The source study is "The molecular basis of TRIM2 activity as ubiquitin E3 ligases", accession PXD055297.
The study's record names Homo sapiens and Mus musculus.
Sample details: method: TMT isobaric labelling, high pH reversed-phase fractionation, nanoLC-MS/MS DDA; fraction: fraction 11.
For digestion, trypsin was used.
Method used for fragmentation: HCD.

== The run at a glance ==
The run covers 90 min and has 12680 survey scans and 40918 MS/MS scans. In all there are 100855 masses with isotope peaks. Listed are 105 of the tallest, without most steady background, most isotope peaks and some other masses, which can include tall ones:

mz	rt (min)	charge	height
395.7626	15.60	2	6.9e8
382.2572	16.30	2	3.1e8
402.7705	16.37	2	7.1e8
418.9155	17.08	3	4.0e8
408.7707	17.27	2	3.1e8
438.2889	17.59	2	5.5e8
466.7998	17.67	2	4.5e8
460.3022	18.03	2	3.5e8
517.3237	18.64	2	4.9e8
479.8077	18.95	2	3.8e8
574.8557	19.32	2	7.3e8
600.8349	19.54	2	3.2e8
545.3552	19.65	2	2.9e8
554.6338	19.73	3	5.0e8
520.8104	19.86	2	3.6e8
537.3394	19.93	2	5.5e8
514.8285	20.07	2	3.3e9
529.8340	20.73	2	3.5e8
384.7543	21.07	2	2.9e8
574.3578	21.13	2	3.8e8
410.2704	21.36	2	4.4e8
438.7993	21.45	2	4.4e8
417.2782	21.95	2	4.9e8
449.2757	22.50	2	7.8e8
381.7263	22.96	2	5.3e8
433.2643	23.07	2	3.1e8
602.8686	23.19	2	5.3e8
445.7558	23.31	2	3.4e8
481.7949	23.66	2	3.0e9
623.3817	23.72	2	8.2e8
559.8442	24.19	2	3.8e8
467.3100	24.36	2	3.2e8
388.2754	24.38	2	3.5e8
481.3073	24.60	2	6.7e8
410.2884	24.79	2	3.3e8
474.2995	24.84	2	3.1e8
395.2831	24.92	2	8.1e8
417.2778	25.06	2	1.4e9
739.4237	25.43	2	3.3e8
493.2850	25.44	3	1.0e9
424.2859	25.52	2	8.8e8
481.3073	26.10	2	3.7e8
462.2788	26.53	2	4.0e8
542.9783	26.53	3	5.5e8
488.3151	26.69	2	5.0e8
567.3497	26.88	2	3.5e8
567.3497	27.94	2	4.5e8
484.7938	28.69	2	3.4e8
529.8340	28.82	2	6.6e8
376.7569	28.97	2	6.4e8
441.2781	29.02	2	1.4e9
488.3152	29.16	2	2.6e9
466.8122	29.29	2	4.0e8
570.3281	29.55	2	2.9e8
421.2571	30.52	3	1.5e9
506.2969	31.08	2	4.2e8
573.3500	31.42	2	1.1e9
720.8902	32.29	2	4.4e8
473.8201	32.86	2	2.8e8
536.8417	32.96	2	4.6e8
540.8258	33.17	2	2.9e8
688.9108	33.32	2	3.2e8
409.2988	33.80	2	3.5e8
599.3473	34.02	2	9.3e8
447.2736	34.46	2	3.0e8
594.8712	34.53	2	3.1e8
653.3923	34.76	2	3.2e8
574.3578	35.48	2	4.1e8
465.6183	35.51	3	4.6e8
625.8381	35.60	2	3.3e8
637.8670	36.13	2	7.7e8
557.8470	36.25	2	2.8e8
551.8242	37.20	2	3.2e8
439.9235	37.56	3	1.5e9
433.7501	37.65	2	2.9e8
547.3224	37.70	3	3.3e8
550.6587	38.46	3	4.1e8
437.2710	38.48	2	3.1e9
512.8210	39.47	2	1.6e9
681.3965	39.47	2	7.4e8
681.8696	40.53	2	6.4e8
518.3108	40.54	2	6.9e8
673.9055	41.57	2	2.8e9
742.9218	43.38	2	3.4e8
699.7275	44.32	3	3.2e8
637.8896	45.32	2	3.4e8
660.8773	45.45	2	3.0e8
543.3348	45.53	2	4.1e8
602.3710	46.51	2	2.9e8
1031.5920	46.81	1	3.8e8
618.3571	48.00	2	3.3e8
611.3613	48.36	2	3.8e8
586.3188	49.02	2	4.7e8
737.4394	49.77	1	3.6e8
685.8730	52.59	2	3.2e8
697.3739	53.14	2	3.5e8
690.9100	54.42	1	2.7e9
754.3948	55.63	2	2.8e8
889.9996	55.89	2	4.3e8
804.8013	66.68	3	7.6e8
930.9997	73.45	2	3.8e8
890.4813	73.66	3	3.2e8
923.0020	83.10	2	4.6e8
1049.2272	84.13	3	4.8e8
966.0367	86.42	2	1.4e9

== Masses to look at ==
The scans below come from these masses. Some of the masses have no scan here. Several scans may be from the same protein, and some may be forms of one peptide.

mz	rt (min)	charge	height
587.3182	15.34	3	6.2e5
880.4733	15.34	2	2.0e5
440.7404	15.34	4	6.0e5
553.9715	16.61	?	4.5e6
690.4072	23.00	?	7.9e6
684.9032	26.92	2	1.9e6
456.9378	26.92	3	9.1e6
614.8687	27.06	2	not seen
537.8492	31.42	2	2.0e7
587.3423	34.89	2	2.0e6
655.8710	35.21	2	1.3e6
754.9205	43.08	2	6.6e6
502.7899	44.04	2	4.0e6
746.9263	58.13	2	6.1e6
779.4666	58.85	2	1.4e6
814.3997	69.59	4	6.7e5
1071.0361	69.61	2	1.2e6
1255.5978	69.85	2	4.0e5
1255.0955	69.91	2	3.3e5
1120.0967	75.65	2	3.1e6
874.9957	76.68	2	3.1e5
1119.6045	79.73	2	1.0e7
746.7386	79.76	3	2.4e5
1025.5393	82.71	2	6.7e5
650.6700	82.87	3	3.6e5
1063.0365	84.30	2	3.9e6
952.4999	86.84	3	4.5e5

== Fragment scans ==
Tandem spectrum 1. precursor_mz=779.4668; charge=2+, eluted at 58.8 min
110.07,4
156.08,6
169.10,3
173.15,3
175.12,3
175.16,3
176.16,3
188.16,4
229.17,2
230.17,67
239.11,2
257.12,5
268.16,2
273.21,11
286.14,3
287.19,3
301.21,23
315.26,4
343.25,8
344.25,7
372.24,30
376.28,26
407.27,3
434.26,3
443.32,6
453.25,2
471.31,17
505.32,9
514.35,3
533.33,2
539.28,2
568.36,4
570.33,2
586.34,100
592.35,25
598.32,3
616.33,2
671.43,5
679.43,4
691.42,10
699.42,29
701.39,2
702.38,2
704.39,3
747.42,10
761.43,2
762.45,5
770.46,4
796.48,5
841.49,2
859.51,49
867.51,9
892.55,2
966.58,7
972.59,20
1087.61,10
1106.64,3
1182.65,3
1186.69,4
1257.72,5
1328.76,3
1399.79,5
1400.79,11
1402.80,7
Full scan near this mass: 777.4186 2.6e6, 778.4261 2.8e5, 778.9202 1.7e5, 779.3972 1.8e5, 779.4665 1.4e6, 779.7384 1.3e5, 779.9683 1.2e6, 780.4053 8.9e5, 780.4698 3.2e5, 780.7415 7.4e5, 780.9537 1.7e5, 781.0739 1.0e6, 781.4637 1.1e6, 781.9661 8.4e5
Best match: (+229.16)-AAVDLPAVSEK(+229.16) (almost certain, 99%)
Protein: Pyruvate kinase PKM (Pkm, P52480)
Matched peaks:
110.07,4 unknown
156.08,6 unknown
169.10,3 int PA
173.15,3 unknown
175.12,3 unknown
175.16,3 unknown
176.16,3 unknown
188.16,4 unknown
229.17,2 unknown
230.17,67 tag ion
239.11,2 unknown
257.12,5 unknown
268.16,2 int PAV
273.21,11 a1
286.14,3 int AVD
287.19,3 unknown
301.21,23 b1
315.26,4 unknown
343.25,8 unknown
344.25,7 a2
372.24,30 b2
376.28,26 y1
407.27,3 unknown
434.26,3 unknown
443.32,6 a3
453.25,2 unknown
471.31,17 b3
505.32,9 y2
514.35,3 unknown
533.33,2 unknown
539.28,2 unknown
568.36,4 unknown
570.33,2 unknown
586.34,100 b4
592.35,25 y3
598.32,3 unknown
616.33,2 unknown
671.43,5 a5
679.43,4 unknown
691.42,10 y4
699.42,29 b5
701.39,2 unknown
702.38,2 unknown
704.39,3 unknown
747.42,10 unknown
761.43,2 unknown
762.45,5 y5
770.46,4 parent-H2O^2
796.48,5 b6
841.49,2 y6-H2O
859.51,49 y6
867.51,9 b7
892.55,2 unknown
966.58,7 b8
972.59,20 y7
1087.61,10 y8
1106.64,3 unknown
1182.65,3 b10
1186.69,4 y9
1257.72,5 y10
1328.76,3 unknown
1399.79,5 unknown
1400.79,11 unknown
1402.80,7 unknown

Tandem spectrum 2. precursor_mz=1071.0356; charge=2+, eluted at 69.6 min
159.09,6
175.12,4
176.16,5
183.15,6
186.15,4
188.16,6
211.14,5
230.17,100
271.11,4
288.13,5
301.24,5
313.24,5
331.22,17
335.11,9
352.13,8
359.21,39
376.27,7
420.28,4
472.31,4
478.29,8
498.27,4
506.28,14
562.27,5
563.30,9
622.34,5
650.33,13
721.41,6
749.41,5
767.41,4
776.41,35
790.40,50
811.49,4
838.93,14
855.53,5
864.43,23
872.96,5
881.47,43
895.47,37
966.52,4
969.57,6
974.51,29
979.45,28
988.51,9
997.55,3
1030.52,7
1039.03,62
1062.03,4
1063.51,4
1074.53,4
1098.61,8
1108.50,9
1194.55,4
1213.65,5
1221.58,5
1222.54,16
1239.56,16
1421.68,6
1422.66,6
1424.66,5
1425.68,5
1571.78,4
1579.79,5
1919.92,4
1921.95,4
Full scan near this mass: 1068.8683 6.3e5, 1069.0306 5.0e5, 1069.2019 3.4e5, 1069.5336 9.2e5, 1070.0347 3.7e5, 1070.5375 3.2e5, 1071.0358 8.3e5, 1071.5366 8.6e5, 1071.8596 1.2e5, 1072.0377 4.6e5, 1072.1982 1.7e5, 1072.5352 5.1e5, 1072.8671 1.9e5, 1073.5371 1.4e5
Best match: (+229.16)-EFGSVDDENK(+229.16)PIW(+15.99)M (more likely than not, 70%); else (+229.16)-EFGSVDDENK(+229.16)PIWM(+15.99) (less likely, 25%)
The peaks do not settle the modification site.
Protein: Kinesin light chain 1 (Klc1, O88447)
Matched peaks (top candidate):
159.09,6 imm W
175.12,4 unknown
176.16,5 unknown
183.15,6 unknown
186.15,4 unknown
188.16,6 unknown
211.14,5 unknown
230.17,100 tag ion
271.11,4 unknown
288.13,5 unknown
301.24,5 unknown
313.24,5 unknown
331.22,17 a1
335.11,9 unknown
352.13,8 y2
359.21,39 b1
376.27,7 unknown
420.28,4 unknown
472.31,4 unknown
478.29,8 a2
498.27,4 unknown
506.28,14 b2
562.27,5 y4
563.30,9 b3
622.34,5 a4
650.33,13 b4
721.41,6 a5
749.41,5 b5
767.41,4 unknown
776.41,35 unknown
790.40,50 b10^2
811.49,4 unknown
838.93,14 b11^2
855.53,5 unknown
864.43,23 b6
872.96,5 unknown
881.47,43 unknown
895.47,37 b12^2
966.52,4 unknown
969.57,6 unknown
974.51,29 unknown
979.45,28 b7
988.51,9 unknown
997.55,3 unknown
1030.52,7 unknown
1039.03,62 unknown
1062.03,4 parent-H2O^2
1063.51,4 unknown
1074.53,4 unknown
1098.61,8 unknown
1108.50,9 b8
1194.55,4 a9
1213.65,5 unknown
1221.58,5 unknown
1222.54,16 b9
1239.56,16 unknown
1421.68,6 unknown
1422.66,6 unknown
1424.66,5 unknown
1425.68,5 unknown
1571.78,4 unknown
1579.79,5 b10
1919.92,4 unknown
1921.95,4 unknown

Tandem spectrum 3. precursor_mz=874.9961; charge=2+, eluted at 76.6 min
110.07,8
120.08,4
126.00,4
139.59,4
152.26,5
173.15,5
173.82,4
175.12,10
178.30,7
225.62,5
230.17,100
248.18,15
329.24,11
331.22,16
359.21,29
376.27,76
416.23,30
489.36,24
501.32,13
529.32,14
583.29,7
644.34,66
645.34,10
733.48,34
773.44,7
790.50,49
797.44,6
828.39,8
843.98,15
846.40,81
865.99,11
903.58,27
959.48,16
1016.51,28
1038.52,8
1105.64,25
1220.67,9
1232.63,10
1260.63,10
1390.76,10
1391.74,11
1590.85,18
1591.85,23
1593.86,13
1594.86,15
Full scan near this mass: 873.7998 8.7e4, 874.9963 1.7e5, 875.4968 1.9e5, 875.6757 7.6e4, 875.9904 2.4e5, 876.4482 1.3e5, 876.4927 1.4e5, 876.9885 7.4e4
Best match: (+229.16)-EGIDSDIGPFIK(+229.16) (almost certain, 99%)
Protein: Tyrosine-protein kinase JAK1 (Jak1, P52332)
Matched peaks:
110.07,8 unknown
120.08,4 imm F
126.00,4 unknown
139.59,4 unknown
152.26,5 unknown
173.15,5 unknown
173.82,4 unknown
175.12,10 unknown
178.30,7 unknown
225.62,5 unknown
230.17,100 tag ion
248.18,15 unknown
329.24,11 unknown
331.22,16 a1
359.21,29 b1
376.27,76 y1
416.23,30 b2
489.36,24 y2
501.32,13 a3
529.32,14 b3
583.29,7 unknown
644.34,66 b4
645.34,10 unknown
733.48,34 y4
773.44,7 unknown
790.50,49 y5
797.44,6 unknown
828.39,8 b6-H2O
843.98,15 unknown
846.40,81 b6
865.99,11 parent-H2O^2
903.58,27 y6
959.48,16 b7
1016.51,28 b8
1038.52,8 unknown
1105.64,25 y8
1220.67,9 y9
1232.63,10 a10
1260.63,10 b10
1390.76,10 y11
1391.74,11 unknown
1590.85,18 unknown
1591.85,23 unknown
1593.86,13 unknown
1594.86,15 unknown

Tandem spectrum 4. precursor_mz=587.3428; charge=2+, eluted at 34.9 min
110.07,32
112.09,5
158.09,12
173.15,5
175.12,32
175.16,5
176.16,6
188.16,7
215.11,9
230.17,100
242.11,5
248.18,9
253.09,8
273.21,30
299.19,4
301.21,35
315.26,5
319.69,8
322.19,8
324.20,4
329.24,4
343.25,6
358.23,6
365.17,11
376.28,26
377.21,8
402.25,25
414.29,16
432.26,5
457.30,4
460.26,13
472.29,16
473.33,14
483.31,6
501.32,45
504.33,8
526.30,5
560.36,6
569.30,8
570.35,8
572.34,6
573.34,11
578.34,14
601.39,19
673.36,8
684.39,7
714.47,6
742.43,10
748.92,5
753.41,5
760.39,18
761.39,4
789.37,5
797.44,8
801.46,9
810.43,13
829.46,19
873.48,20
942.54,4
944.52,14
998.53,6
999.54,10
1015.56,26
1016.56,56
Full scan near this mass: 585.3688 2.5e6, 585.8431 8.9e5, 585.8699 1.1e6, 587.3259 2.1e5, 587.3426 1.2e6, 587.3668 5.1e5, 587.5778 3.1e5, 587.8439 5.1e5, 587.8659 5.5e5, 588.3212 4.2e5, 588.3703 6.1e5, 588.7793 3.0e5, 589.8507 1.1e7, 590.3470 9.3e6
Best match: (+229.16)-ALSSPGSLGR (almost certain, 99%)
Protein: Zinc finger protein 821 (Znf821, Q6PD05)
Matched peaks:
110.07,32 unknown
112.09,5 imm R-NH3
158.09,12 y1-NH3
173.15,5 unknown
175.12,32 y1
175.16,5 unknown
176.16,6 unknown
188.16,7 unknown
215.11,9 y2-NH3
230.17,100 tag ion
242.11,5 int SPG
248.18,9 unknown
253.09,8 unknown
273.21,30 a1
299.19,4 unknown
301.21,35 b1
315.26,5 unknown
319.69,8 unknown
322.19,8 unknown
324.20,4 unknown
329.24,4 unknown
343.25,6 unknown
358.23,6 unknown
365.17,11 unknown
376.28,26 unknown
377.21,8 unknown
402.25,25 unknown
414.29,16 b2
432.26,5 y4
457.30,4 unknown
460.26,13 unknown
472.29,16 unknown
473.33,14 a3
483.31,6 b3-H2O
501.32,45 b3
504.33,8 unknown
526.30,5 unknown
560.36,6 unknown
569.30,8 y6-NH3
570.35,8 b4-H2O
572.34,6 unknown
573.34,11 unknown
578.34,14 parent-H2O^2
601.39,19 unknown
673.36,8 y7
684.39,7 unknown
714.47,6 unknown
742.43,10 b6
748.92,5 unknown
753.41,5 unknown
760.39,18 y8
761.39,4 unknown
789.37,5 unknown
797.44,8 unknown
801.46,9 a7
810.43,13 unknown
829.46,19 b7
873.48,20 y9
942.54,4 b8
944.52,14 unknown
998.53,6 unknown
999.54,10 unknown
1015.56,26 unknown
1016.56,56 unknown

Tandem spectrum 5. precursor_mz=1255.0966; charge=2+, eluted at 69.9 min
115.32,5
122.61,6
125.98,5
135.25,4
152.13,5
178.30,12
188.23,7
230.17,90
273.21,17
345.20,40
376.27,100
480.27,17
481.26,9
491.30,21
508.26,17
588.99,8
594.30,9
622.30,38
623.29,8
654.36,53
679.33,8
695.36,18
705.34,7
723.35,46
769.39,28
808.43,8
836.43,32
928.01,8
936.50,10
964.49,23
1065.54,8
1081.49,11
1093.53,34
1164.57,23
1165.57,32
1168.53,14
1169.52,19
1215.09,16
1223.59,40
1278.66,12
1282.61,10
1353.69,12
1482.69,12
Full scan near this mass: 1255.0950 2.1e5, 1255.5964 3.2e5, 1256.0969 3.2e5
Best match: (+229.16)-DYNTLQEALSNM(+15.99)DDYDK(+229.16) (almost certain, 99%)
Protein: Integrator complex subunit 14 (Ints14, Q8R3P6)
Matched peaks:
115.32,5 unknown
122.61,6 unknown
125.98,5 unknown
135.25,4 unknown
152.13,5 unknown
178.30,12 unknown
188.23,7 unknown
230.17,90 tag ion
273.21,17 unknown
345.20,40 b1
376.27,100 y1
480.27,17 a2
481.26,9 unknown
491.30,21 y2
508.26,17 b2
588.99,8 unknown
594.30,9 unknown
622.30,38 b3
623.29,8 unknown
654.36,53 y3
679.33,8 unknown
695.36,18 a4
705.34,7 b4-H2O
723.35,46 b4
769.39,28 y4
808.43,8 unknown
836.43,32 b5
928.01,8 unknown
936.50,10 a6
964.49,23 b6
1065.54,8 a7
1081.49,11 unknown
1093.53,34 b7
1164.57,23 b8
1165.57,32 b8+i
1168.53,14 y8-CH4SO
1169.52,19 unknown
1215.09,16 unknown
1223.59,40 unknown
1278.66,12 unknown
1282.61,10 unknown
1353.69,12 unknown
1482.69,12 unknown

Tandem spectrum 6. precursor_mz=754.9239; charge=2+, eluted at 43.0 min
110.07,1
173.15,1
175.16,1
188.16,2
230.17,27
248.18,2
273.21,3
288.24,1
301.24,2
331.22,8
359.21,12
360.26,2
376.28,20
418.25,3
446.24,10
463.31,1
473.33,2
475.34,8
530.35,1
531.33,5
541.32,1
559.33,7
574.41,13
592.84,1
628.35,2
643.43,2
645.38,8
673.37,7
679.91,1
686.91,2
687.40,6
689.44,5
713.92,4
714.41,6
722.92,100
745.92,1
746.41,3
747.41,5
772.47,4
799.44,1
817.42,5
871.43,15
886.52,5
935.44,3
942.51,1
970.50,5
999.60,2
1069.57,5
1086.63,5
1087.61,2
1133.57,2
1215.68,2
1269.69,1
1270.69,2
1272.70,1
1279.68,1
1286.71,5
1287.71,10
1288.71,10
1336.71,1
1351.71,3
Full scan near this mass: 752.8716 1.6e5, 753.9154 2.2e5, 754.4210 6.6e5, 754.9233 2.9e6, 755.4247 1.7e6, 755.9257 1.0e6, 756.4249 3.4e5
Best match: (+229.16)-ESLNM(+15.99)DVVK(+229.16) (almost certain, 99%)
Protein: Kinesin light chain 1 (Klc1, O88447)
Matched peaks:
110.07,1 unknown
173.15,1 unknown
175.16,1 unknown
188.16,2 unknown
230.17,27 tag ion
248.18,2 unknown
273.21,3 unknown
288.24,1 unknown
301.24,2 unknown
331.22,8 a1
359.21,12 b1
360.26,2 unknown
376.28,20 y1
418.25,3 a2
446.24,10 b2
463.31,1 unknown
473.33,2 unknown
475.34,8 y2
530.35,1 unknown
531.33,5 a3
541.32,1 b3-H2O
559.33,7 b3
574.41,13 y3
592.84,1 unknown
628.35,2 unknown
643.43,2 unknown
645.38,8 a4
673.37,7 b4
679.91,1 unknown
686.91,2 unknown
687.40,6 unknown
689.44,5 y4
713.92,4 unknown
714.41,6 unknown
722.92,100 parent-CH4SO^2
745.92,1 parent-H2O^2
746.41,3 parent-NH3^2
747.41,5 unknown
772.47,4 y5-CH4SO
799.44,1 unknown
817.42,5 unknown
871.43,15 b6-CH4SO
886.52,5 y6-CH4SO
935.44,3 b6
942.51,1 unknown
970.50,5 b7-CH4SO
999.60,2 y7-CH4SO
1069.57,5 b8-CH4SO
1086.63,5 y8-CH4SO
1087.61,2 unknown
1133.57,2 b8
1215.68,2 unknown
1269.69,1 unknown
1270.69,2 unknown
1272.70,1 unknown
1279.68,1 unknown
1286.71,5 unknown
1287.71,10 unknown
1288.71,10 unknown
1336.71,1 unknown
1351.71,3 unknown

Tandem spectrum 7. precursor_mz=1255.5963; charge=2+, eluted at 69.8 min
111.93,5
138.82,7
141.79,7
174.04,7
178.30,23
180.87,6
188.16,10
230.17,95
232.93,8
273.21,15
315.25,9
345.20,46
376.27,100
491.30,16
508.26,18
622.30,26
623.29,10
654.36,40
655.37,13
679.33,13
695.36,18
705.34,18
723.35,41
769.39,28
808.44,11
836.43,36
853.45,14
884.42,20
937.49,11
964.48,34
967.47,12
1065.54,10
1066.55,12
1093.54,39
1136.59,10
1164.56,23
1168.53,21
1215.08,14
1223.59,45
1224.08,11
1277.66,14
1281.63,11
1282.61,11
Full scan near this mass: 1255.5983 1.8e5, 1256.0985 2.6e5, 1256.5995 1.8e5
Best match: (+229.16)-DYNTLQEALSNM(+15.99)DDYDK(+229.16) isolated at M+1 (almost certain, 99%)
Protein: Integrator complex subunit 14 (Ints14, Q8R3P6)
Matched peaks:
111.93,5 unknown
138.82,7 unknown
141.79,7 unknown
174.04,7 unknown
178.30,23 unknown
180.87,6 unknown
188.16,10 unknown
230.17,95 tag ion
232.93,8 unknown
273.21,15 unknown
315.25,9 unknown
345.20,46 b1
376.27,100 y1
491.30,16 y2
508.26,18 b2
622.30,26 b3
623.29,10 unknown
654.36,40 y3
655.37,13 unknown
679.33,13 unknown
695.36,18 a4
705.34,18 b4-H2O
723.35,41 b4
769.39,28 y4
808.44,11 a5
836.43,36 b5
853.45,14 unknown
884.42,20 y5
937.49,11 unknown
964.48,34 b6
967.47,12 unknown
1065.54,10 a7
1066.55,12 a7+i
1093.54,39 b7
1136.59,10 unknown
1164.56,23 b8
1168.53,21 y8-CH4SO
1215.08,14 unknown
1223.59,45 unknown
1224.08,11 unknown
1277.66,14 b9
1281.63,11 unknown
1282.61,11 unknown

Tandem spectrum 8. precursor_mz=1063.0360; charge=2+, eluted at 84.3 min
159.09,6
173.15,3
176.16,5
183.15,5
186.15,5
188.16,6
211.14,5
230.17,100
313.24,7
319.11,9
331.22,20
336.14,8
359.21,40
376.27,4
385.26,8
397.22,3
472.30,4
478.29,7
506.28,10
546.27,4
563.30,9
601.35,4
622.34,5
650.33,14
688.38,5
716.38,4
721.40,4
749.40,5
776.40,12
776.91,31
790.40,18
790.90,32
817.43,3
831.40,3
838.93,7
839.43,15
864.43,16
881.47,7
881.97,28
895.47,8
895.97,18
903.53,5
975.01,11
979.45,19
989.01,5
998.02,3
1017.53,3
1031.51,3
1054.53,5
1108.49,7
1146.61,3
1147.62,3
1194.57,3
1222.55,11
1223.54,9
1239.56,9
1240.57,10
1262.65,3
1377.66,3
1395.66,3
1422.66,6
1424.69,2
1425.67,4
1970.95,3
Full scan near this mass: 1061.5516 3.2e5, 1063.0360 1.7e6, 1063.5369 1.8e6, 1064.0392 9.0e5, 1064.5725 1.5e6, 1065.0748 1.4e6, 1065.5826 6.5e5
Best match: (+229.16)-EFGSVDDENK(+229.16)PIWM (almost certain, 99%)
Protein: Kinesin light chain 1 (Klc1, O88447)
Matched peaks:
159.09,6 imm W
173.15,3 unknown
176.16,5 unknown
183.15,5 unknown
186.15,5 unknown
188.16,6 unknown
211.14,5 unknown
230.17,100 tag ion
313.24,7 unknown
319.11,9 unknown
331.22,20 a1
336.14,8 y2
359.21,40 b1
376.27,4 unknown
385.26,8 unknown
397.22,3 int PIW
472.30,4 unknown
478.29,7 a2
506.28,10 b2
546.27,4 y4
563.30,9 b3
601.35,4 int ENK(+229.16)
622.34,5 a4
650.33,14 b4
688.38,5 unknown
716.38,4 int DENK(+229.16)
721.40,4 a5
749.40,5 b5
776.40,12 unknown
776.91,31 unknown
790.40,18 b10^2
790.90,32 b10^2+i
817.43,3 unknown
831.40,3 unknown
838.93,7 b11^2
839.43,15 unknown
864.43,16 b6
881.47,7 unknown
881.97,28 unknown
895.47,8 b12^2
895.97,18 unknown
903.53,5 y5
975.01,11 unknown
979.45,19 b7
989.01,5 unknown
998.02,3 unknown
1017.53,3 unknown
1031.51,3 unknown
1054.53,5 parent-NH3^2
1108.49,7 b8
1146.61,3 y7
1147.62,3 y7+i
1194.57,3 unknown
1222.55,11 b9
1223.54,9 unknown
1239.56,9 unknown
1240.57,10 unknown
1262.65,3 unknown
1377.66,3 unknown
1395.66,3 unknown
1422.66,6 unknown
1424.69,2 unknown
1425.67,4 unknown
1970.95,3 unknown

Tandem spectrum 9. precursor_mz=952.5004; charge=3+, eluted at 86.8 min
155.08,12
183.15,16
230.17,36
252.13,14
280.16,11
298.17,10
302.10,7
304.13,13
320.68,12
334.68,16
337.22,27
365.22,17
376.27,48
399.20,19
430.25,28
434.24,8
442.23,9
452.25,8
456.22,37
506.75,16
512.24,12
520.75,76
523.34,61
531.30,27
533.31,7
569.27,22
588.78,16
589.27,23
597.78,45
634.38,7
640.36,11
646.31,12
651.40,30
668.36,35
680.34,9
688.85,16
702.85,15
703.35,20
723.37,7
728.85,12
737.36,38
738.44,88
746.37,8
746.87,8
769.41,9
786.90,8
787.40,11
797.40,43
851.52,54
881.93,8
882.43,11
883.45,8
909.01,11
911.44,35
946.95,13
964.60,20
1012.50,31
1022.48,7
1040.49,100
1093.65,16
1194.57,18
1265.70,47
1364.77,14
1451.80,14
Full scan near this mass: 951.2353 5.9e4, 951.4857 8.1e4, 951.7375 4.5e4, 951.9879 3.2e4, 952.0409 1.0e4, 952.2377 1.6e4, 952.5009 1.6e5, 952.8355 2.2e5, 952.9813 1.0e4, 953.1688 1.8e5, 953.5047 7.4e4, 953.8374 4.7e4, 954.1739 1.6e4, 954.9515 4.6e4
Best match: (+229.16)-AETHENEPGPLSVGDELLSQFK(+229.16) (almost certain, 99%)
Protein: Chromodomain-helicase-DNA-binding protein 1 (Chd1, P40201)
Matched peaks:
155.08,12 int PG
183.15,16 unknown
230.17,36 tag ion
252.13,14 int PGP
280.16,11 int PLS-H2O
298.17,10 int PLS
302.10,7 int GDE
304.13,13 unknown
320.68,12 unknown
334.68,16 b4^2
337.22,27 unknown
365.22,17 int PGPL
376.27,48 y1
399.20,19 b5^2
430.25,28 b2
434.24,8 unknown
442.23,9 unknown
452.25,8 int PGPLS
456.22,37 b6^2
506.75,16 unknown
512.24,12 b7-NH3^2
520.75,76 b7^2
523.34,61 y2
531.30,27 b3
533.31,7 unknown
569.27,22 b8^2
588.78,16 b9-H2O^2
589.27,23 b9-NH3^2
597.78,45 b9^2
634.38,7 y3-NH3
640.36,11 a4
646.31,12 b10^2
651.40,30 y3
668.36,35 b4
680.34,9 unknown
688.85,16 unknown
702.85,15 b11^2
703.35,20 b11^2+i
723.37,7 unknown
728.85,12 unknown
737.36,38 b12-H2O^2
738.44,88 y4
746.37,8 b12^2
746.87,8 b12^2+i
769.41,9 a5
786.90,8 b13-H2O^2
787.40,11 b13-NH3^2
797.40,43 b5
851.52,54 y5
881.93,8 b15^2
882.43,11 b15^2+i
883.45,8 a6
909.01,11 unknown
911.44,35 b6
946.95,13 unknown
964.60,20 y6
1012.50,31 a7
1022.48,7 b7-H2O
1040.49,100 b7
1093.65,16 y7
1194.57,18 b9
1265.70,47 y9
1364.77,14 y10
1451.80,14 y11

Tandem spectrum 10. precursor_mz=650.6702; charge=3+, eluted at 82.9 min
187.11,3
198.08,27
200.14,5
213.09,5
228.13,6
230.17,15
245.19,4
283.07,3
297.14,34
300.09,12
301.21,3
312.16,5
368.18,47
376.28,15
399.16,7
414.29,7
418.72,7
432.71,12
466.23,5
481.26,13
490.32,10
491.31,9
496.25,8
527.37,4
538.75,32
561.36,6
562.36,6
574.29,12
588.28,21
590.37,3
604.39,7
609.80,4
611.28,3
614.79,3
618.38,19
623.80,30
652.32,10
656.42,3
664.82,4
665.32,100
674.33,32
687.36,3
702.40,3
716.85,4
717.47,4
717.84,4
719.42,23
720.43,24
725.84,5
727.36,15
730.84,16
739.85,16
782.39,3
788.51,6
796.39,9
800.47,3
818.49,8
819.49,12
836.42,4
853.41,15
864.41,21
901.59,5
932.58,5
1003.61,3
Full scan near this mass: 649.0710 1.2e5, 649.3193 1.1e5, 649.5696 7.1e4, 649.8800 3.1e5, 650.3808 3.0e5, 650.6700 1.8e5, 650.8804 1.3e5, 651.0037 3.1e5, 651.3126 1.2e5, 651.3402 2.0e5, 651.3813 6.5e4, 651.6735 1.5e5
Best match: (+229.16)-TSGHDHPDVATMLNIL (almost certain, 99%)
Protein: Kinesin light chain 1 (Klc1, O88447) (or a close relative)
Matched peaks:
187.11,3 unknown
198.08,27 unknown
200.14,5 int LN-CO
213.09,5 int PD
228.13,6 int LN
230.17,15 tag ion
245.19,4 y2
283.07,3 unknown
297.14,34 unknown
300.09,12 unknown
301.21,3 unknown
312.16,5 int PDV
368.18,47 unknown
376.28,15 unknown
399.16,7 unknown
414.29,7 unknown
418.72,7 unknown
432.71,12 b6^2
466.23,5 unknown
481.26,13 unknown
490.32,10 unknown
491.31,9 unknown
496.25,8 unknown
527.37,4 unknown
538.75,32 b8^2
561.36,6 unknown
562.36,6 unknown
574.29,12 unknown
588.28,21 b9^2
590.37,3 unknown
604.39,7 unknown
609.80,4 unknown
611.28,3 unknown
614.79,3 b10-H2O^2
618.38,19 unknown
623.80,30 b10^2
652.32,10 unknown
656.42,3 unknown
664.82,4 unknown
665.32,100 b11-H2O^2
674.33,32 b11^2
687.36,3 unknown
702.40,3 unknown
716.85,4 unknown
717.47,4 unknown
717.84,4 unknown
719.42,23 unknown
720.43,24 unknown
725.84,5 unknown
727.36,15 b5
730.84,16 b12-H2O^2
739.85,16 b12^2
782.39,3 unknown
788.51,6 unknown
796.39,9 b13^2
800.47,3 unknown
818.49,8 unknown
819.49,12 unknown
836.42,4 a6
853.41,15 b14^2
864.41,21 b6
901.59,5 unknown
932.58,5 unknown
1003.61,3 unknown

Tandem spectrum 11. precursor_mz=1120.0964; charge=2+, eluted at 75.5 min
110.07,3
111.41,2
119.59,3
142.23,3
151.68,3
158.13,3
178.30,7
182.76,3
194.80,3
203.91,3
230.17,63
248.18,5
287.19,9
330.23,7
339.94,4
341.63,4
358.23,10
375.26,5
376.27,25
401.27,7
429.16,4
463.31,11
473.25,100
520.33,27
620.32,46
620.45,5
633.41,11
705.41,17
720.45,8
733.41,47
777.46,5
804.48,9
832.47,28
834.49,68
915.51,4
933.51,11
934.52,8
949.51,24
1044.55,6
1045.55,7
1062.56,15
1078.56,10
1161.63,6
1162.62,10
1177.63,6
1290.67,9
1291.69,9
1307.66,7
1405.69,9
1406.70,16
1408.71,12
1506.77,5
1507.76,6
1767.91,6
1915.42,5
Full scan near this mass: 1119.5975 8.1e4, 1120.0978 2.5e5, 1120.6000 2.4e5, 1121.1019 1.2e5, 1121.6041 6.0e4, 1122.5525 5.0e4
Best match: (+229.16)-GADFLVTEVEN(+0.98)GGSLGSK(+229.16) (almost certain, 99%)
Protein: Pyruvate kinase PKM (Pkm, P52480)
Matched peaks:
110.07,3 unknown
111.41,2 unknown
119.59,3 unknown
142.23,3 unknown
151.68,3 unknown
158.13,3 unknown
178.30,7 unknown
182.76,3 unknown
194.80,3 unknown
203.91,3 unknown
230.17,63 tag ion
248.18,5 unknown
287.19,9 b1
330.23,7 a2
339.94,4 unknown
341.63,4 unknown
358.23,10 b2
375.26,5 unknown
376.27,25 y1
401.27,7 unknown
429.16,4 unknown
463.31,11 y2
473.25,100 b3
520.33,27 y3
620.32,46 b4
620.45,5 unknown
633.41,11 y4
705.41,17 a5
720.45,8 y5
733.41,47 b5
777.46,5 y6
804.48,9 a6
832.47,28 b6
834.49,68 y7
915.51,4 b7-H2O
933.51,11 unknown
934.52,8 unknown
949.51,24 y8
1044.55,6 b8-H2O
1045.55,7 b8-H2O+i
1062.56,15 b8
1078.56,10 y9
1161.63,6 b9
1162.62,10 unknown
1177.63,6 y10
1290.67,9 b10
1291.69,9 unknown
1307.66,7 unknown
1405.69,9 b11
1406.70,16 unknown
1408.71,12 unknown
1506.77,5 y13
1507.76,6 y13+i
1767.91,6 unknown
1915.42,5 unknown

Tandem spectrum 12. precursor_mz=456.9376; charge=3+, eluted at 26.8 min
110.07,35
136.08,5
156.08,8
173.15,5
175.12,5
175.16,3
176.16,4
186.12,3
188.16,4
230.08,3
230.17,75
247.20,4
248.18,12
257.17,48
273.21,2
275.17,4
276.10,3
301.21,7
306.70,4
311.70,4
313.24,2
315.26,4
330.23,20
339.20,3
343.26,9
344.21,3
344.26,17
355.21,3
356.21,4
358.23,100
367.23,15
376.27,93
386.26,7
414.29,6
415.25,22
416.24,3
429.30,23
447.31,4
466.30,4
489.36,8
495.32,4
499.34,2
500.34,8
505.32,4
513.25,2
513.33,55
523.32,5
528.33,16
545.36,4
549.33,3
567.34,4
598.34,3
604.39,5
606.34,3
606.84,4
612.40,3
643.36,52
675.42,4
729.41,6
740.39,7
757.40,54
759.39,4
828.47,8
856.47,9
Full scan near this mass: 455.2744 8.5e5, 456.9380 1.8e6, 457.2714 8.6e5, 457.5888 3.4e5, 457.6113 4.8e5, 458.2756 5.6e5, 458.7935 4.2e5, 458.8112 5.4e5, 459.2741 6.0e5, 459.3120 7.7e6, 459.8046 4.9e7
Best match: (+229.16)-QGLDNVHK(+229.16) (almost certain, 99%)
Protein: Kinesin light chain 1 (Klc1, O88447)
Matched peaks:
110.07,35 imm H
136.08,5 unknown
156.08,8 unknown
173.15,5 unknown
175.12,5 unknown
175.16,3 unknown
176.16,4 unknown
186.12,3 unknown
188.16,4 unknown
230.08,3 int DN
230.17,75 tag ion
247.20,4 unknown
248.18,12 unknown
257.17,48 y2^2
273.21,2 unknown
275.17,4 unknown
276.10,3 unknown
301.21,7 unknown
306.70,4 y3^2
311.70,4 unknown
313.24,2 unknown
315.26,4 unknown
330.23,20 a1
339.20,3 unknown
343.26,9 unknown
344.21,3 unknown
344.26,17 unknown
355.21,3 y4-NH3^2
356.21,4 unknown
358.23,100 b1
367.23,15 unknown
376.27,93 y1
386.26,7 unknown
414.29,6 unknown
415.25,22 b2
416.24,3 unknown
429.30,23 unknown
447.31,4 unknown
466.30,4 unknown
489.36,8 unknown
495.32,4 y2-H2O
499.34,2 unknown
500.34,8 a3
505.32,4 unknown
513.25,2 unknown
513.33,55 y2
523.32,5 unknown
528.33,16 b3
545.36,4 unknown
549.33,3 unknown
567.34,4 unknown
598.34,3 unknown
604.39,5 unknown
606.34,3 unknown
606.84,4 unknown
612.40,3 y3
643.36,52 b4
675.42,4 unknown
729.41,6 a5
740.39,7 unknown
757.40,54 b5
759.39,4 unknown
828.47,8 a6
856.47,9 b6

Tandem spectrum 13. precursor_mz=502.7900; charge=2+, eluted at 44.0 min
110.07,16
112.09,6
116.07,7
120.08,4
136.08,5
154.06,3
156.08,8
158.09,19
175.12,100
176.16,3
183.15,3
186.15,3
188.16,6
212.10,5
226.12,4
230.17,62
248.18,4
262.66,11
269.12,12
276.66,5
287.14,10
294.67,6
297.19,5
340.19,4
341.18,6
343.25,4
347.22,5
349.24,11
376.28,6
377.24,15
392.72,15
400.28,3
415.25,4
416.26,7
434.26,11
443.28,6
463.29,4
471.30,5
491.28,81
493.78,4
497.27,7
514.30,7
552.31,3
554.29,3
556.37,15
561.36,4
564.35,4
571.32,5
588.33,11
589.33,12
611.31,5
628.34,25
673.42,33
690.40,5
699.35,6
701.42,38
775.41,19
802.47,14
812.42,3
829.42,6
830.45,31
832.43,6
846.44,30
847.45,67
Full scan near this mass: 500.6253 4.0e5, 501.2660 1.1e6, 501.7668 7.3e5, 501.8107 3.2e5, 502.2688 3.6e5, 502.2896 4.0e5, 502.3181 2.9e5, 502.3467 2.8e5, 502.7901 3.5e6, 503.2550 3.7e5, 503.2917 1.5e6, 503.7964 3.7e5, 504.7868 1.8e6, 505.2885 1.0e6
Best match: (+229.16)-FGGPLER (almost certain, 99%)
Protein: Chromodomain-helicase-DNA-binding protein 1 (Chd1, P40201)
Matched peaks:
110.07,16 unknown
112.09,6 imm R-NH3
116.07,7 unknown
120.08,4 imm F
136.08,5 unknown
154.06,3 unknown
156.08,8 unknown
158.09,19 y1-NH3
175.12,100 y1
176.16,3 unknown
183.15,3 unknown
186.15,3 unknown
188.16,6 unknown
212.10,5 int GGP
226.12,4 unknown
230.17,62 tag ion
248.18,4 unknown
262.66,11 unknown
269.12,12 unknown
276.66,5 unknown
287.14,10 y2-NH3
294.67,6 unknown
297.19,5 unknown
340.19,4 int PLE
341.18,6 unknown
343.25,4 unknown
347.22,5 unknown
349.24,11 a1
376.28,6 unknown
377.24,15 b1
392.72,15 unknown
400.28,3 unknown
415.25,4 unknown
416.26,7 unknown
434.26,11 b2
443.28,6 unknown
463.29,4 a3
471.30,5 unknown
491.28,81 b3
493.78,4 parent-H2O^2
497.27,7 y4-NH3
514.30,7 y4
552.31,3 unknown
554.29,3 y5-NH3
556.37,15 unknown
561.36,4 unknown
564.35,4 unknown
571.32,5 y5
588.33,11 b4
589.33,12 unknown
611.31,5 y6-NH3
628.34,25 y6
673.42,33 a5
690.40,5 unknown
699.35,6 unknown
701.42,38 b5
775.41,19 unknown
802.47,14 unknown
812.42,3 unknown
829.42,6 unknown
830.45,31 unknown
832.43,6 unknown
846.44,30 unknown
847.45,67 unknown

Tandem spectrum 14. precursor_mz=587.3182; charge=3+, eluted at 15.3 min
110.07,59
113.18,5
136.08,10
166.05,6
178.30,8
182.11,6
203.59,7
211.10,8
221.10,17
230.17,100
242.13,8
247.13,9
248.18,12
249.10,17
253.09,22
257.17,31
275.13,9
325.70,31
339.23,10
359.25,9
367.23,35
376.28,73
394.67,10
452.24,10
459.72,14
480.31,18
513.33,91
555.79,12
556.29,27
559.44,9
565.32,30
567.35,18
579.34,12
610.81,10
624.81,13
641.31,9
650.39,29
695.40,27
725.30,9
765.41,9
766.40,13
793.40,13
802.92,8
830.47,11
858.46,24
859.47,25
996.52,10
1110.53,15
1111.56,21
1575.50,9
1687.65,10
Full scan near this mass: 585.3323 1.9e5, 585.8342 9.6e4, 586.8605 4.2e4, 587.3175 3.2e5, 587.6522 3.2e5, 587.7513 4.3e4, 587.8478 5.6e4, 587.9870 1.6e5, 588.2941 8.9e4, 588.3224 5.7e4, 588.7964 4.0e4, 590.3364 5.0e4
Best match: (+229.16)-HLSQYHDHHK(+229.16) (almost certain, 99%)
Protein: Chromodomain-helicase-DNA-binding protein 1 (Chd1, P40201)
Matched peaks:
110.07,59 imm H
113.18,5 unknown
136.08,10 imm Y
166.05,6 unknown
178.30,8 unknown
182.11,6 unknown
203.59,7 unknown
211.10,8 unknown
221.10,17 unknown
230.17,100 tag ion
242.13,8 unknown
247.13,9 int HH-CO
248.18,12 unknown
249.10,17 unknown
253.09,22 int HD
257.17,31 y2^2
275.13,9 int HH
325.70,31 y3^2
339.23,10 a1
359.25,9 y1-NH3
367.23,35 b1
376.28,73 y1
394.67,10 unknown
452.24,10 unknown
459.72,14 unknown
480.31,18 b2
513.33,91 y2
555.79,12 unknown
556.29,27 unknown
559.44,9 unknown
565.32,30 unknown
567.35,18 b3
579.34,12 unknown
610.81,10 unknown
624.81,13 unknown
641.31,9 unknown
650.39,29 y3
695.40,27 b4
725.30,9 unknown
765.41,9 unknown
766.40,13 unknown
793.40,13 unknown
802.92,8 unknown
830.47,11 a5
858.46,24 b5
859.47,25 b5+i
996.52,10 unknown
1110.53,15 unknown
1111.56,21 unknown
1575.50,9 unknown
1687.65,10 unknown

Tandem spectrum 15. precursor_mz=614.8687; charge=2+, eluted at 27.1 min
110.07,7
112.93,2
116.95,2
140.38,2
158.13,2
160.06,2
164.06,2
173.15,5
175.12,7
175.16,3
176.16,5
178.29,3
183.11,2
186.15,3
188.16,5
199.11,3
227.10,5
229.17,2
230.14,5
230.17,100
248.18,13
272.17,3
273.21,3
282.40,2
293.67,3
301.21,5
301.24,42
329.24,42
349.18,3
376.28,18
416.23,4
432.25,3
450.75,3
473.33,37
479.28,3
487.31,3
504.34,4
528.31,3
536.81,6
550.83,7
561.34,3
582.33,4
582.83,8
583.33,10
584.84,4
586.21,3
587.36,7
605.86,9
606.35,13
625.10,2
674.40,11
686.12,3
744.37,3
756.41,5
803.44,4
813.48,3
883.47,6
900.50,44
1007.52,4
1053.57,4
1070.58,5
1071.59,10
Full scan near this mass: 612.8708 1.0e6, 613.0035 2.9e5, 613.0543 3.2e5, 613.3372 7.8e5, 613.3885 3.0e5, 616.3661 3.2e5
Best match: (+229.16)-VPESNPK(+229.16) (highly likely, 85%)
Protein: Cell adhesion molecule-related/down-regulated by oncogenes (Cdon, Q32MD9)
Matched peaks:
110.07,7 unknown
112.93,2 unknown
116.95,2 unknown
140.38,2 unknown
158.13,2 unknown
160.06,2 unknown
164.06,2 unknown
173.15,5 unknown
175.12,7 unknown
175.16,3 unknown
176.16,5 unknown
178.29,3 unknown
183.11,2 unknown
186.15,3 unknown
188.16,5 unknown
199.11,3 int PE-CO
227.10,5 int PE
229.17,2 unknown
230.14,5 unknown
230.17,100 tag ion
248.18,13 unknown
272.17,3 unknown
273.21,3 unknown
282.40,2 unknown
293.67,3 unknown
301.21,5 unknown
301.24,42 a1
329.24,42 b1
349.18,3 unknown
376.28,18 y1
416.23,4 unknown
432.25,3 unknown
450.75,3 y6^2
473.33,37 y2
479.28,3 unknown
487.31,3 unknown
504.34,4 unknown
528.31,3 unknown
536.81,6 unknown
550.83,7 unknown
561.34,3 unknown
582.33,4 unknown
582.83,8 unknown
583.33,10 unknown
584.84,4 unknown
586.21,3 unknown
587.36,7 unknown
605.86,9 parent-H2O^2
606.35,13 parent-NH3^2
625.10,2 unknown
674.40,11 y4
686.12,3 unknown
744.37,3 unknown
756.41,5 b5
803.44,4 y5
813.48,3 unknown
883.47,6 y6-NH3
900.50,44 y6
1007.52,4 unknown
1053.57,4 unknown
1070.58,5 unknown
1071.59,10 unknown

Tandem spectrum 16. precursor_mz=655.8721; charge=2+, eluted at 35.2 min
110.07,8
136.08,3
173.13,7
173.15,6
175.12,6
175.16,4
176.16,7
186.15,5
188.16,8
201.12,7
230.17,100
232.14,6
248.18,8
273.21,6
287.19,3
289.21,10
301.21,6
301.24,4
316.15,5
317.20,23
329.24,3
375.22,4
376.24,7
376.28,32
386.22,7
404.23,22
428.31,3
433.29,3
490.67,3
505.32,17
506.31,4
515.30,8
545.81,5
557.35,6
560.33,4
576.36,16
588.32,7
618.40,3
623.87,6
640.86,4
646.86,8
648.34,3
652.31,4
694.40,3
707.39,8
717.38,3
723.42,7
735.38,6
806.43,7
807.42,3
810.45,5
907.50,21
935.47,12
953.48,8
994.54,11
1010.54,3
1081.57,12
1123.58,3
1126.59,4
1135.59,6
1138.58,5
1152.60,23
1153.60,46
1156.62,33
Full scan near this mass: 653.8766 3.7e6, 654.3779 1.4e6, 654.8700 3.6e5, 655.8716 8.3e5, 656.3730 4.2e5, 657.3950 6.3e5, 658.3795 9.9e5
Best match: (+229.16)-SSPSFAEK(+229.16) (almost certain, 99%)
Protein: Integrator complex subunit 4 (Ints4, Q8CIM8)
Matched peaks:
110.07,8 unknown
136.08,3 unknown
173.13,7 unknown
173.15,6 unknown
175.12,6 unknown
175.16,4 unknown
176.16,7 unknown
186.15,5 unknown
188.16,8 unknown
201.12,7 unknown
230.17,100 tag ion
232.14,6 unknown
248.18,8 unknown
273.21,6 unknown
287.19,3 unknown
289.21,10 a1
301.21,6 unknown
301.24,4 unknown
316.15,5 unknown
317.20,23 b1
329.24,3 unknown
375.22,4 unknown
376.24,7 a2
376.28,32 y1
386.22,7 b2-H2O
404.23,22 b2
428.31,3 unknown
433.29,3 unknown
490.67,3 unknown
505.32,17 y2
506.31,4 unknown
515.30,8 unknown
545.81,5 unknown
557.35,6 unknown
560.33,4 a4
576.36,16 y3
588.32,7 b4
618.40,3 unknown
623.87,6 unknown
640.86,4 unknown
646.86,8 parent-H2O^2
648.34,3 unknown
652.31,4 unknown
694.40,3 unknown
707.39,8 a5
717.38,3 b5-H2O
723.42,7 y4
735.38,6 b5
806.43,7 b6
807.42,3 unknown
810.45,5 y5
907.50,21 y6
935.47,12 b7
953.48,8 unknown
994.54,11 y7
1010.54,3 unknown
1081.57,12 unknown
1123.58,3 unknown
1126.59,4 unknown
1135.59,6 unknown
1138.58,5 unknown
1152.60,23 unknown
1153.60,46 unknown
1156.62,33 unknown

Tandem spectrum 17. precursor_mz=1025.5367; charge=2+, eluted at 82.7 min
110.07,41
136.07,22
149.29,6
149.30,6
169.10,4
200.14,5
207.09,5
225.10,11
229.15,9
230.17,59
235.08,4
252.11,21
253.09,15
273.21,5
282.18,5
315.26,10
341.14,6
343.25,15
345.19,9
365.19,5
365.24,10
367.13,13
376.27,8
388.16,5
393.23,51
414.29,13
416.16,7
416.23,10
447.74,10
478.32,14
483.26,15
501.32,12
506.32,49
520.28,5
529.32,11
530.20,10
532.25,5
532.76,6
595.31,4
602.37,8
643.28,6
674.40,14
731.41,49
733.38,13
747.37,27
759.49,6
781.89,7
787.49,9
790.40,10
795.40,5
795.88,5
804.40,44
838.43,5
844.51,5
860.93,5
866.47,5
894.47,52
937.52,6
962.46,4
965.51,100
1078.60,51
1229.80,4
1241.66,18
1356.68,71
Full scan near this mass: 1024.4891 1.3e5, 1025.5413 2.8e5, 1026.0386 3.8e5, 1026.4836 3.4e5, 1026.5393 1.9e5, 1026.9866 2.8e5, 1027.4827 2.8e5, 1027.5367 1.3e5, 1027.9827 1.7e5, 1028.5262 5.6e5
Best match: (+229.16)-LASTEYAIYDHNITPL (almost certain, 99%)
Protein: Integrator complex subunit 14 (Ints14, Q8R3P6)
Matched peaks:
110.07,41 imm H
136.07,22 imm Y
149.29,6 unknown
149.30,6 unknown
169.10,4 unknown
200.14,5 unknown
207.09,5 unknown
225.10,11 int DH-CO
229.15,9 y2
230.17,59 tag ion
235.08,4 unknown
252.11,21 int HN
253.09,15 int DH
273.21,5 unknown
282.18,5 unknown
315.26,10 a1
341.14,6 unknown
343.25,15 b1
345.19,9 unknown
365.19,5 int HNI
365.24,10 unknown
367.13,13 int DHN
376.27,8 unknown
388.16,5 unknown
393.23,51 unknown
414.29,13 b2
416.16,7 unknown
416.23,10 unknown
447.74,10 unknown
478.32,14 unknown
483.26,15 unknown
501.32,12 b3
506.32,49 unknown
520.28,5 unknown
529.32,11 unknown
530.20,10 int YDHN
532.25,5 unknown
532.76,6 unknown
595.31,4 unknown
602.37,8 b4
643.28,6 unknown
674.40,14 unknown
731.41,49 b5
733.38,13 unknown
747.37,27 b11^2
759.49,6 unknown
781.89,7 unknown
787.49,9 unknown
790.40,10 unknown
795.40,5 unknown
795.88,5 b12-NH3^2
804.40,44 b12^2
838.43,5 unknown
844.51,5 unknown
860.93,5 b13^2
866.47,5 unknown
894.47,52 b6
937.52,6 unknown
962.46,4 unknown
965.51,100 b7
1078.60,51 b8
1229.80,4 unknown
1241.66,18 b9
1356.68,71 b10

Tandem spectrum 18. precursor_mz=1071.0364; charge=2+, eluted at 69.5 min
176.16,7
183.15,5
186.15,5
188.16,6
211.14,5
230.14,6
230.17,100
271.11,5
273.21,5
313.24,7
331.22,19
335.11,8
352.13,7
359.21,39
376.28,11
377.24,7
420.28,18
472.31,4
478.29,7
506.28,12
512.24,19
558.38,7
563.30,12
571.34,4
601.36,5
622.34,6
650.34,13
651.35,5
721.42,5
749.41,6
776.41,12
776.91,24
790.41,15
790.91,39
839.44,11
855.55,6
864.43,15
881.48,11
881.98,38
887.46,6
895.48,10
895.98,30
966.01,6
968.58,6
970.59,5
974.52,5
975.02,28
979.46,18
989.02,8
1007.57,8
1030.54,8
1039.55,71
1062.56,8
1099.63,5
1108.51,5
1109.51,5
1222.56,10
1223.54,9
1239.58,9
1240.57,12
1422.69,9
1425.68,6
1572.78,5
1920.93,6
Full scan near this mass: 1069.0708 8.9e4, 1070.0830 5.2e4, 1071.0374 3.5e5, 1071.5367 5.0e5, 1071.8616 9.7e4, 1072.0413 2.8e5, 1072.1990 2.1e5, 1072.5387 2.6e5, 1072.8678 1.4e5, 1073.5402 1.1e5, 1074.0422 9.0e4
Against scan 8, this peptide measures about 16.00 Da heavier. Shared peaks include scan 8's b4, b5, b6, b7, b8, b9, b10^2 and b12^2. Moved by the same mass: scan 8's y2 to 352.13.
Best match: (+229.16)-EFGSVDDENK(+229.16)PIW(+15.99)M (more likely than not, 80%); else (+229.16)-EFGSVDDENK(+229.16)PIWM(+15.99) (less likely, 15%)
The peaks do not settle the modification site.
Protein: Kinesin light chain 1 (Klc1, O88447)
Matched peaks (top candidate):
176.16,7 unknown
183.15,5 unknown
186.15,5 unknown
188.16,6 unknown
211.14,5 unknown
230.14,6 unknown
230.17,100 tag ion
271.11,5 unknown
273.21,5 unknown
313.24,7 unknown
331.22,19 a1
335.11,8 unknown
352.13,7 y2
359.21,39 b1
376.28,11 unknown
377.24,7 unknown
420.28,18 unknown
472.31,4 unknown
478.29,7 a2
506.28,12 b2
512.24,19 unknown
558.38,7 unknown
563.30,12 b3
571.34,4 unknown
601.36,5 unknown
622.34,6 a4
650.34,13 b4
651.35,5 unknown
721.42,5 unknown
749.41,6 b5
776.41,12 unknown
776.91,24 unknown
790.41,15 b10^2
790.91,39 unknown
839.44,11 unknown
855.55,6 unknown
864.43,15 b6
881.48,11 unknown
881.98,38 unknown
887.46,6 unknown
895.48,10 b12^2
895.98,30 unknown
966.01,6 unknown
968.58,6 unknown
970.59,5 unknown
974.52,5 unknown
975.02,28 unknown
979.46,18 b7
989.02,8 unknown
1007.57,8 unknown
1030.54,8 unknown
1039.55,71 unknown
1062.56,8 unknown
1099.63,5 unknown
1108.51,5 b8
1109.51,5 unknown
1222.56,10 b9
1223.54,9 unknown
1239.58,9 unknown
1240.57,12 unknown
1422.69,9 unknown
1425.68,6 unknown
1572.78,5 unknown
1920.93,6 unknown

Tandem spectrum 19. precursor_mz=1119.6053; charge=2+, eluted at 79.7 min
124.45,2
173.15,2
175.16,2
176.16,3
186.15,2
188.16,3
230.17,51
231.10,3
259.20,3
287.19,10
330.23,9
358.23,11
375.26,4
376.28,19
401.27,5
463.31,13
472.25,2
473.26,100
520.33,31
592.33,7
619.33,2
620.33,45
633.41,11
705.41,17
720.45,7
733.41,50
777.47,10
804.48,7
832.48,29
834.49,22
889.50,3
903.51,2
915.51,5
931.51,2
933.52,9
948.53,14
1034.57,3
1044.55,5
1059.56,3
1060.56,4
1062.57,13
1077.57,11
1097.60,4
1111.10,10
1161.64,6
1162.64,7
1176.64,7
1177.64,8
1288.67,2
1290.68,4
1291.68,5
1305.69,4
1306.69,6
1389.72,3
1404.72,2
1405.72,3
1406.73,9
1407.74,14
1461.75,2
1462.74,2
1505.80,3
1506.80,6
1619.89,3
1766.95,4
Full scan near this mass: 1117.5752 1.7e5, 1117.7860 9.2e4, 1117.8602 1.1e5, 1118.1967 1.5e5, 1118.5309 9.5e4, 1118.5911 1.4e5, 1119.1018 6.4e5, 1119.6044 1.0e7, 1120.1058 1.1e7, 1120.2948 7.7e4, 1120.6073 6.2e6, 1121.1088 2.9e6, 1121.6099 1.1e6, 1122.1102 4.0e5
Relative to scan 11, the neutral mass is about 0.98 Da lighter. The peaks in common include scan 11's b10, y1, y2, y3, y4, y5, y6 and y7. Moved by the same mass: scan 11's b11 to 1404.72, y8 to 948.53, y9 to 1077.57, y10 to 1176.64, y13 to 1505.80.
Best match: (+229.16)-GADFLVTEVENGGSLGSK(+229.16) (almost certain, 99%)
Protein: Pyruvate kinase PKM (Pkm, P52480)
Matched peaks:
124.45,2 unknown
173.15,2 unknown
175.16,2 unknown
176.16,3 unknown
186.15,2 unknown
188.16,3 unknown
230.17,51 tag ion
231.10,3 int TE
259.20,3 a1
287.19,10 b1
330.23,9 a2
358.23,11 b2
375.26,4 unknown
376.28,19 y1
401.27,5 unknown
463.31,13 y2
472.25,2 unknown
473.26,100 b3
520.33,31 y3
592.33,7 a4
619.33,2 unknown
620.33,45 b4
633.41,11 y4
705.41,17 a5
720.45,7 y5
733.41,50 b5
777.47,10 y6
804.48,7 a6
832.48,29 b6
834.49,22 y7
889.50,3 unknown
903.51,2 unknown
915.51,5 b7-H2O
931.51,2 y8-NH3
933.52,9 b7
948.53,14 y8
1034.57,3 a8
1044.55,5 b8-H2O
1059.56,3 y9-H2O
1060.56,4 y9-NH3
1062.57,13 b8
1077.57,11 y9
1097.60,4 unknown
1111.10,10 parent-NH3^2
1161.64,6 b9
1162.64,7 b9+i
1176.64,7 y10
1177.64,8 y10+i
1288.67,2 unknown
1290.68,4 b10
1291.68,5 b10+i
1305.69,4 y11
1306.69,6 y11+i
1389.72,3 unknown
1404.72,2 b11
1405.72,3 unknown
1406.73,9 y12
1407.74,14 y12+i
1461.75,2 b12
1462.74,2 b12+i
1505.80,3 y13
1506.80,6 y13+i
1619.89,3 unknown
1766.95,4 unknown

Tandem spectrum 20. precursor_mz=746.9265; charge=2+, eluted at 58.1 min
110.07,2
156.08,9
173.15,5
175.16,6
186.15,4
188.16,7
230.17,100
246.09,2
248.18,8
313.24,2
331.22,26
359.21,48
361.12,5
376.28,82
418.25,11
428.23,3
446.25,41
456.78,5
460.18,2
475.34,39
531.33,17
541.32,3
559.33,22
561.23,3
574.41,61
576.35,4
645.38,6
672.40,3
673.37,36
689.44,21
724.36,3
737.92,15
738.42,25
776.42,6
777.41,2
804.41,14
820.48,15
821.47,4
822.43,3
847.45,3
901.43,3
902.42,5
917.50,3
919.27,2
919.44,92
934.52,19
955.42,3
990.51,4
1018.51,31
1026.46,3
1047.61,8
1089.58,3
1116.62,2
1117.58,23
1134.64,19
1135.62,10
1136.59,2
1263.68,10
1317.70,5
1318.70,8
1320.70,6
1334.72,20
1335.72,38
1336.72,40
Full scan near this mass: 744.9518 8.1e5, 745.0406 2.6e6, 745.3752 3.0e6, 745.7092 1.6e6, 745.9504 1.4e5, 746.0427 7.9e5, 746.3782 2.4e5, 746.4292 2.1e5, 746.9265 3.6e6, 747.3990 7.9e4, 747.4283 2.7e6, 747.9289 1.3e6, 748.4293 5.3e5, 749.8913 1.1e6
Against scan 6, this peptide measures about 15.99 Da lighter. The peaks in common include scan 6's b1, b2, b3, b4, y1, y2, y3 and y4. Shifted by that mass: scan 6's b6 to 919.44, b8 to 1117.58.
Best match: (+229.16)-ESLNMDVVK(+229.16) (almost certain, 99%)
Protein: Kinesin light chain 1 (Klc1, O88447)
Matched peaks:
110.07,2 unknown
156.08,9 unknown
173.15,5 unknown
175.16,6 unknown
186.15,4 unknown
188.16,7 unknown
230.17,100 tag ion
246.09,2 int NM
248.18,8 unknown
313.24,2 unknown
331.22,26 a1
359.21,48 b1
361.12,5 int NMD
376.28,82 y1
418.25,11 a2
428.23,3 b2-H2O
446.25,41 b2
456.78,5 unknown
460.18,2 int NMDV
475.34,39 y2
531.33,17 a3
541.32,3 b3-H2O
559.33,22 b3
561.23,3 unknown
574.41,61 y3
576.35,4 unknown
645.38,6 a4
672.40,3 unknown
673.37,36 b4
689.44,21 y4
724.36,3 unknown
737.92,15 parent-H2O^2
738.42,25 parent-NH3^2
776.42,6 a5
777.41,2 unknown
804.41,14 b5
820.48,15 y5
821.47,4 unknown
822.43,3 unknown
847.45,3 unknown
901.43,3 b6-H2O
902.42,5 b6-NH3
917.50,3 y6-NH3
919.27,2 unknown
919.44,92 b6
934.52,19 y6
955.42,3 unknown
990.51,4 a7
1018.51,31 b7
1026.46,3 unknown
1047.61,8 y7
1089.58,3 a8
1116.62,2 unknown
1117.58,23 b8
1134.64,19 y8
1135.62,10 unknown
1136.59,2 unknown
1263.68,10 unknown
1317.70,5 unknown
1318.70,8 unknown
1320.70,6 unknown
1334.72,20 unknown
1335.72,38 unknown
1336.72,40 unknown

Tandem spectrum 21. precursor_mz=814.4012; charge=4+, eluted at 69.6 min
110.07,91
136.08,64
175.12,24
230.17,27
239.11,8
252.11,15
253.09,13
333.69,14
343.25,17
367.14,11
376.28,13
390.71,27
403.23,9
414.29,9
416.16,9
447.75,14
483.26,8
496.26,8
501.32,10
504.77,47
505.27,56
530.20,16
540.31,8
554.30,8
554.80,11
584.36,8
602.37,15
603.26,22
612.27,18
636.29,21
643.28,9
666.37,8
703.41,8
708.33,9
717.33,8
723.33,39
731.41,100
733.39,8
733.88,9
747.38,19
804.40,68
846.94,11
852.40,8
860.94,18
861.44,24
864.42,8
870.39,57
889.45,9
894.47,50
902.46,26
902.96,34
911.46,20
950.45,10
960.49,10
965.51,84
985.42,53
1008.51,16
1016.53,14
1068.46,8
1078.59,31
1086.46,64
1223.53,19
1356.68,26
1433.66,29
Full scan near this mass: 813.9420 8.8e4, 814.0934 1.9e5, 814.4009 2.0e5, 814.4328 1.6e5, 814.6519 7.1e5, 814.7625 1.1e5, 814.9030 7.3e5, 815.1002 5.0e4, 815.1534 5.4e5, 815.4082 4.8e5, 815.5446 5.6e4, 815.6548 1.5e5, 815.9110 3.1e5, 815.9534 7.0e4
Compared with scan 17, the neutral mass is about 1204.52 Da heavier. The peaks in common include that scan's b5, b6, b7, b8, b10, b11^2, b12^2 and b13^2. Moved by the same mass: scan 17's y2 to 1433.66 (y13 here).
Best match: (+229.16)-LASTEYAIYDHNITPLHTDFSGSSTER (almost certain, 99%)
Protein: Integrator complex subunit 14 (Ints14, Q8R3P6)
Matched peaks:
110.07,91 imm H
136.08,64 imm Y
175.12,24 y1
230.17,27 tag ion
239.11,8 int HT
252.11,15 int HN
253.09,13 int DH
333.69,14 unknown
343.25,17 b1
367.14,11 int DHN
376.28,13 unknown
390.71,27 unknown
403.23,9 unknown
414.29,9 b2
416.16,9 int YDH
447.75,14 unknown
483.26,8 unknown
496.26,8 unknown
501.32,10 b3
504.77,47 unknown
505.27,56 unknown
530.20,16 int YDHN
540.31,8 unknown
554.30,8 unknown
554.80,11 unknown
584.36,8 b4-H2O
602.37,15 b4
603.26,22 y11-H2O^2
612.27,18 y11^2
636.29,21 y6
643.28,9 unknown
666.37,8 unknown
703.41,8 a5
708.33,9 y13-H2O^2
717.33,8 y13^2
723.33,39 y7
731.41,100 b5
733.39,8 unknown
733.88,9 unknown
747.38,19 b11^2
804.40,68 b12^2
846.94,11 unknown
852.40,8 unknown
860.94,18 b13^2
861.44,24 b13^2+i
864.42,8 unknown
870.39,57 y8
889.45,9 unknown
894.47,50 b6
902.46,26 b14-H2O^2
902.96,34 b14-NH3^2
911.46,20 b14^2
950.45,10 unknown
960.49,10 unknown
965.51,84 b7
985.42,53 y9
1008.51,16 unknown
1016.53,14 b16^2
1068.46,8 y10-H2O
1078.59,31 b8
1086.46,64 y10
1223.53,19 y11
1356.68,26 b10
1433.66,29 y13

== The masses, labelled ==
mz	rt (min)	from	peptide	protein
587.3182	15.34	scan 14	(+229.16)-HLSQYHDHHK(+229.16)	Chd1
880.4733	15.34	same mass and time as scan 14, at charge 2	(+229.16)-HLSQYHDHHK(+229.16)	Chd1
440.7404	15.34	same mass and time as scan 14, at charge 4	(+229.16)-HLSQYHDHHK(+229.16)	Chd1
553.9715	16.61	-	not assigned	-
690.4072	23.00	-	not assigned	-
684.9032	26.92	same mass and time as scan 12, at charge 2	(+229.16)-QGLDNVHK(+229.16)	Klc1
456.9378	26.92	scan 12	(+229.16)-QGLDNVHK(+229.16)	Klc1
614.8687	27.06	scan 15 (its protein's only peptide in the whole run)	(+229.16)-VPESNPK(+229.16)	Cdon (rests on one peptide)
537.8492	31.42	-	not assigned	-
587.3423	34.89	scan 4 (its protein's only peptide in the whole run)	(+229.16)-ALSSPGSLGR	Znf821 (rests on one peptide)
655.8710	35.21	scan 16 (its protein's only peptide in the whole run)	(+229.16)-SSPSFAEK(+229.16)	Ints4 (rests on one peptide)
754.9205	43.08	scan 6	(+229.16)-ESLNM(+15.99)DVVK(+229.16)	Klc1
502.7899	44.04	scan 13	(+229.16)-FGGPLER	Chd1
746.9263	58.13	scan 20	(+229.16)-ESLNMDVVK(+229.16)	Klc1
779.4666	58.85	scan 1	(+229.16)-AAVDLPAVSEK(+229.16)	Pkm
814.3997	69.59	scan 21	(+229.16)-LASTEYAIYDHNITPLHTDFSGSSTER	Ints14
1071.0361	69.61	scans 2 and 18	(+229.16)-EFGSVDDENK(+229.16)PIW(+15.99)M (site uncertain)	Klc1
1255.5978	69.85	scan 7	(+229.16)-DYNTLQEALSNM(+15.99)DDYDK(+229.16) isolated at M+1	Ints14
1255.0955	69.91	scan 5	(+229.16)-DYNTLQEALSNM(+15.99)DDYDK(+229.16)	Ints14
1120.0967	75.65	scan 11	(+229.16)-GADFLVTEVEN(+0.98)GGSLGSK(+229.16)	Pkm
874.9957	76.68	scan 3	(+229.16)-EGIDSDIGPFIK(+229.16)	Jak1
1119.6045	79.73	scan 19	(+229.16)-GADFLVTEVENGGSLGSK(+229.16)	Pkm
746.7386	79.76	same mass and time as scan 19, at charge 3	(+229.16)-GADFLVTEVENGGSLGSK(+229.16)	Pkm
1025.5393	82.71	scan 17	(+229.16)-LASTEYAIYDHNITPL	Ints14
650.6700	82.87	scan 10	(+229.16)-TSGHDHPDVATMLNIL	Klc1 (or a close relative)
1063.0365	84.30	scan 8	(+229.16)-EFGSVDDENK(+229.16)PIWM	Klc1
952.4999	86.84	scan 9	(+229.16)-AETHENEPGPLSVGDELLSQFK(+229.16)	Chd1

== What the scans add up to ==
- Scans 1, 11 and 19: 2 peptides of Pyruvate kinase PKM (Pkm, P52480). These scans cover residues 189-206 and 214-224 of its 531 residues.
- Scans 2, 6, 8, 10, 12, 18 and 20: 4 peptides of Kinesin light chain 1 (Klc1, O88447). These scans cover residues 244-259, 414-427, 495-502 and 522-530 of its 541 residues. 1 of the peptides could also come from a close relative.
- Scans 5, 7, 17 and 21: 3 peptides of Integrator complex subunit 14 (Ints14, Q8R3P6). These scans cover residues 69-85 and 488-514 of its 515 residues.
- Scans 9, 13 and 14: 3 peptides of Chromodomain-helicase-DNA-binding protein 1 (Chd1, P40201). These scans cover residues 997-1018, 1139-1145 and 1550-1559 of its 1711 residues.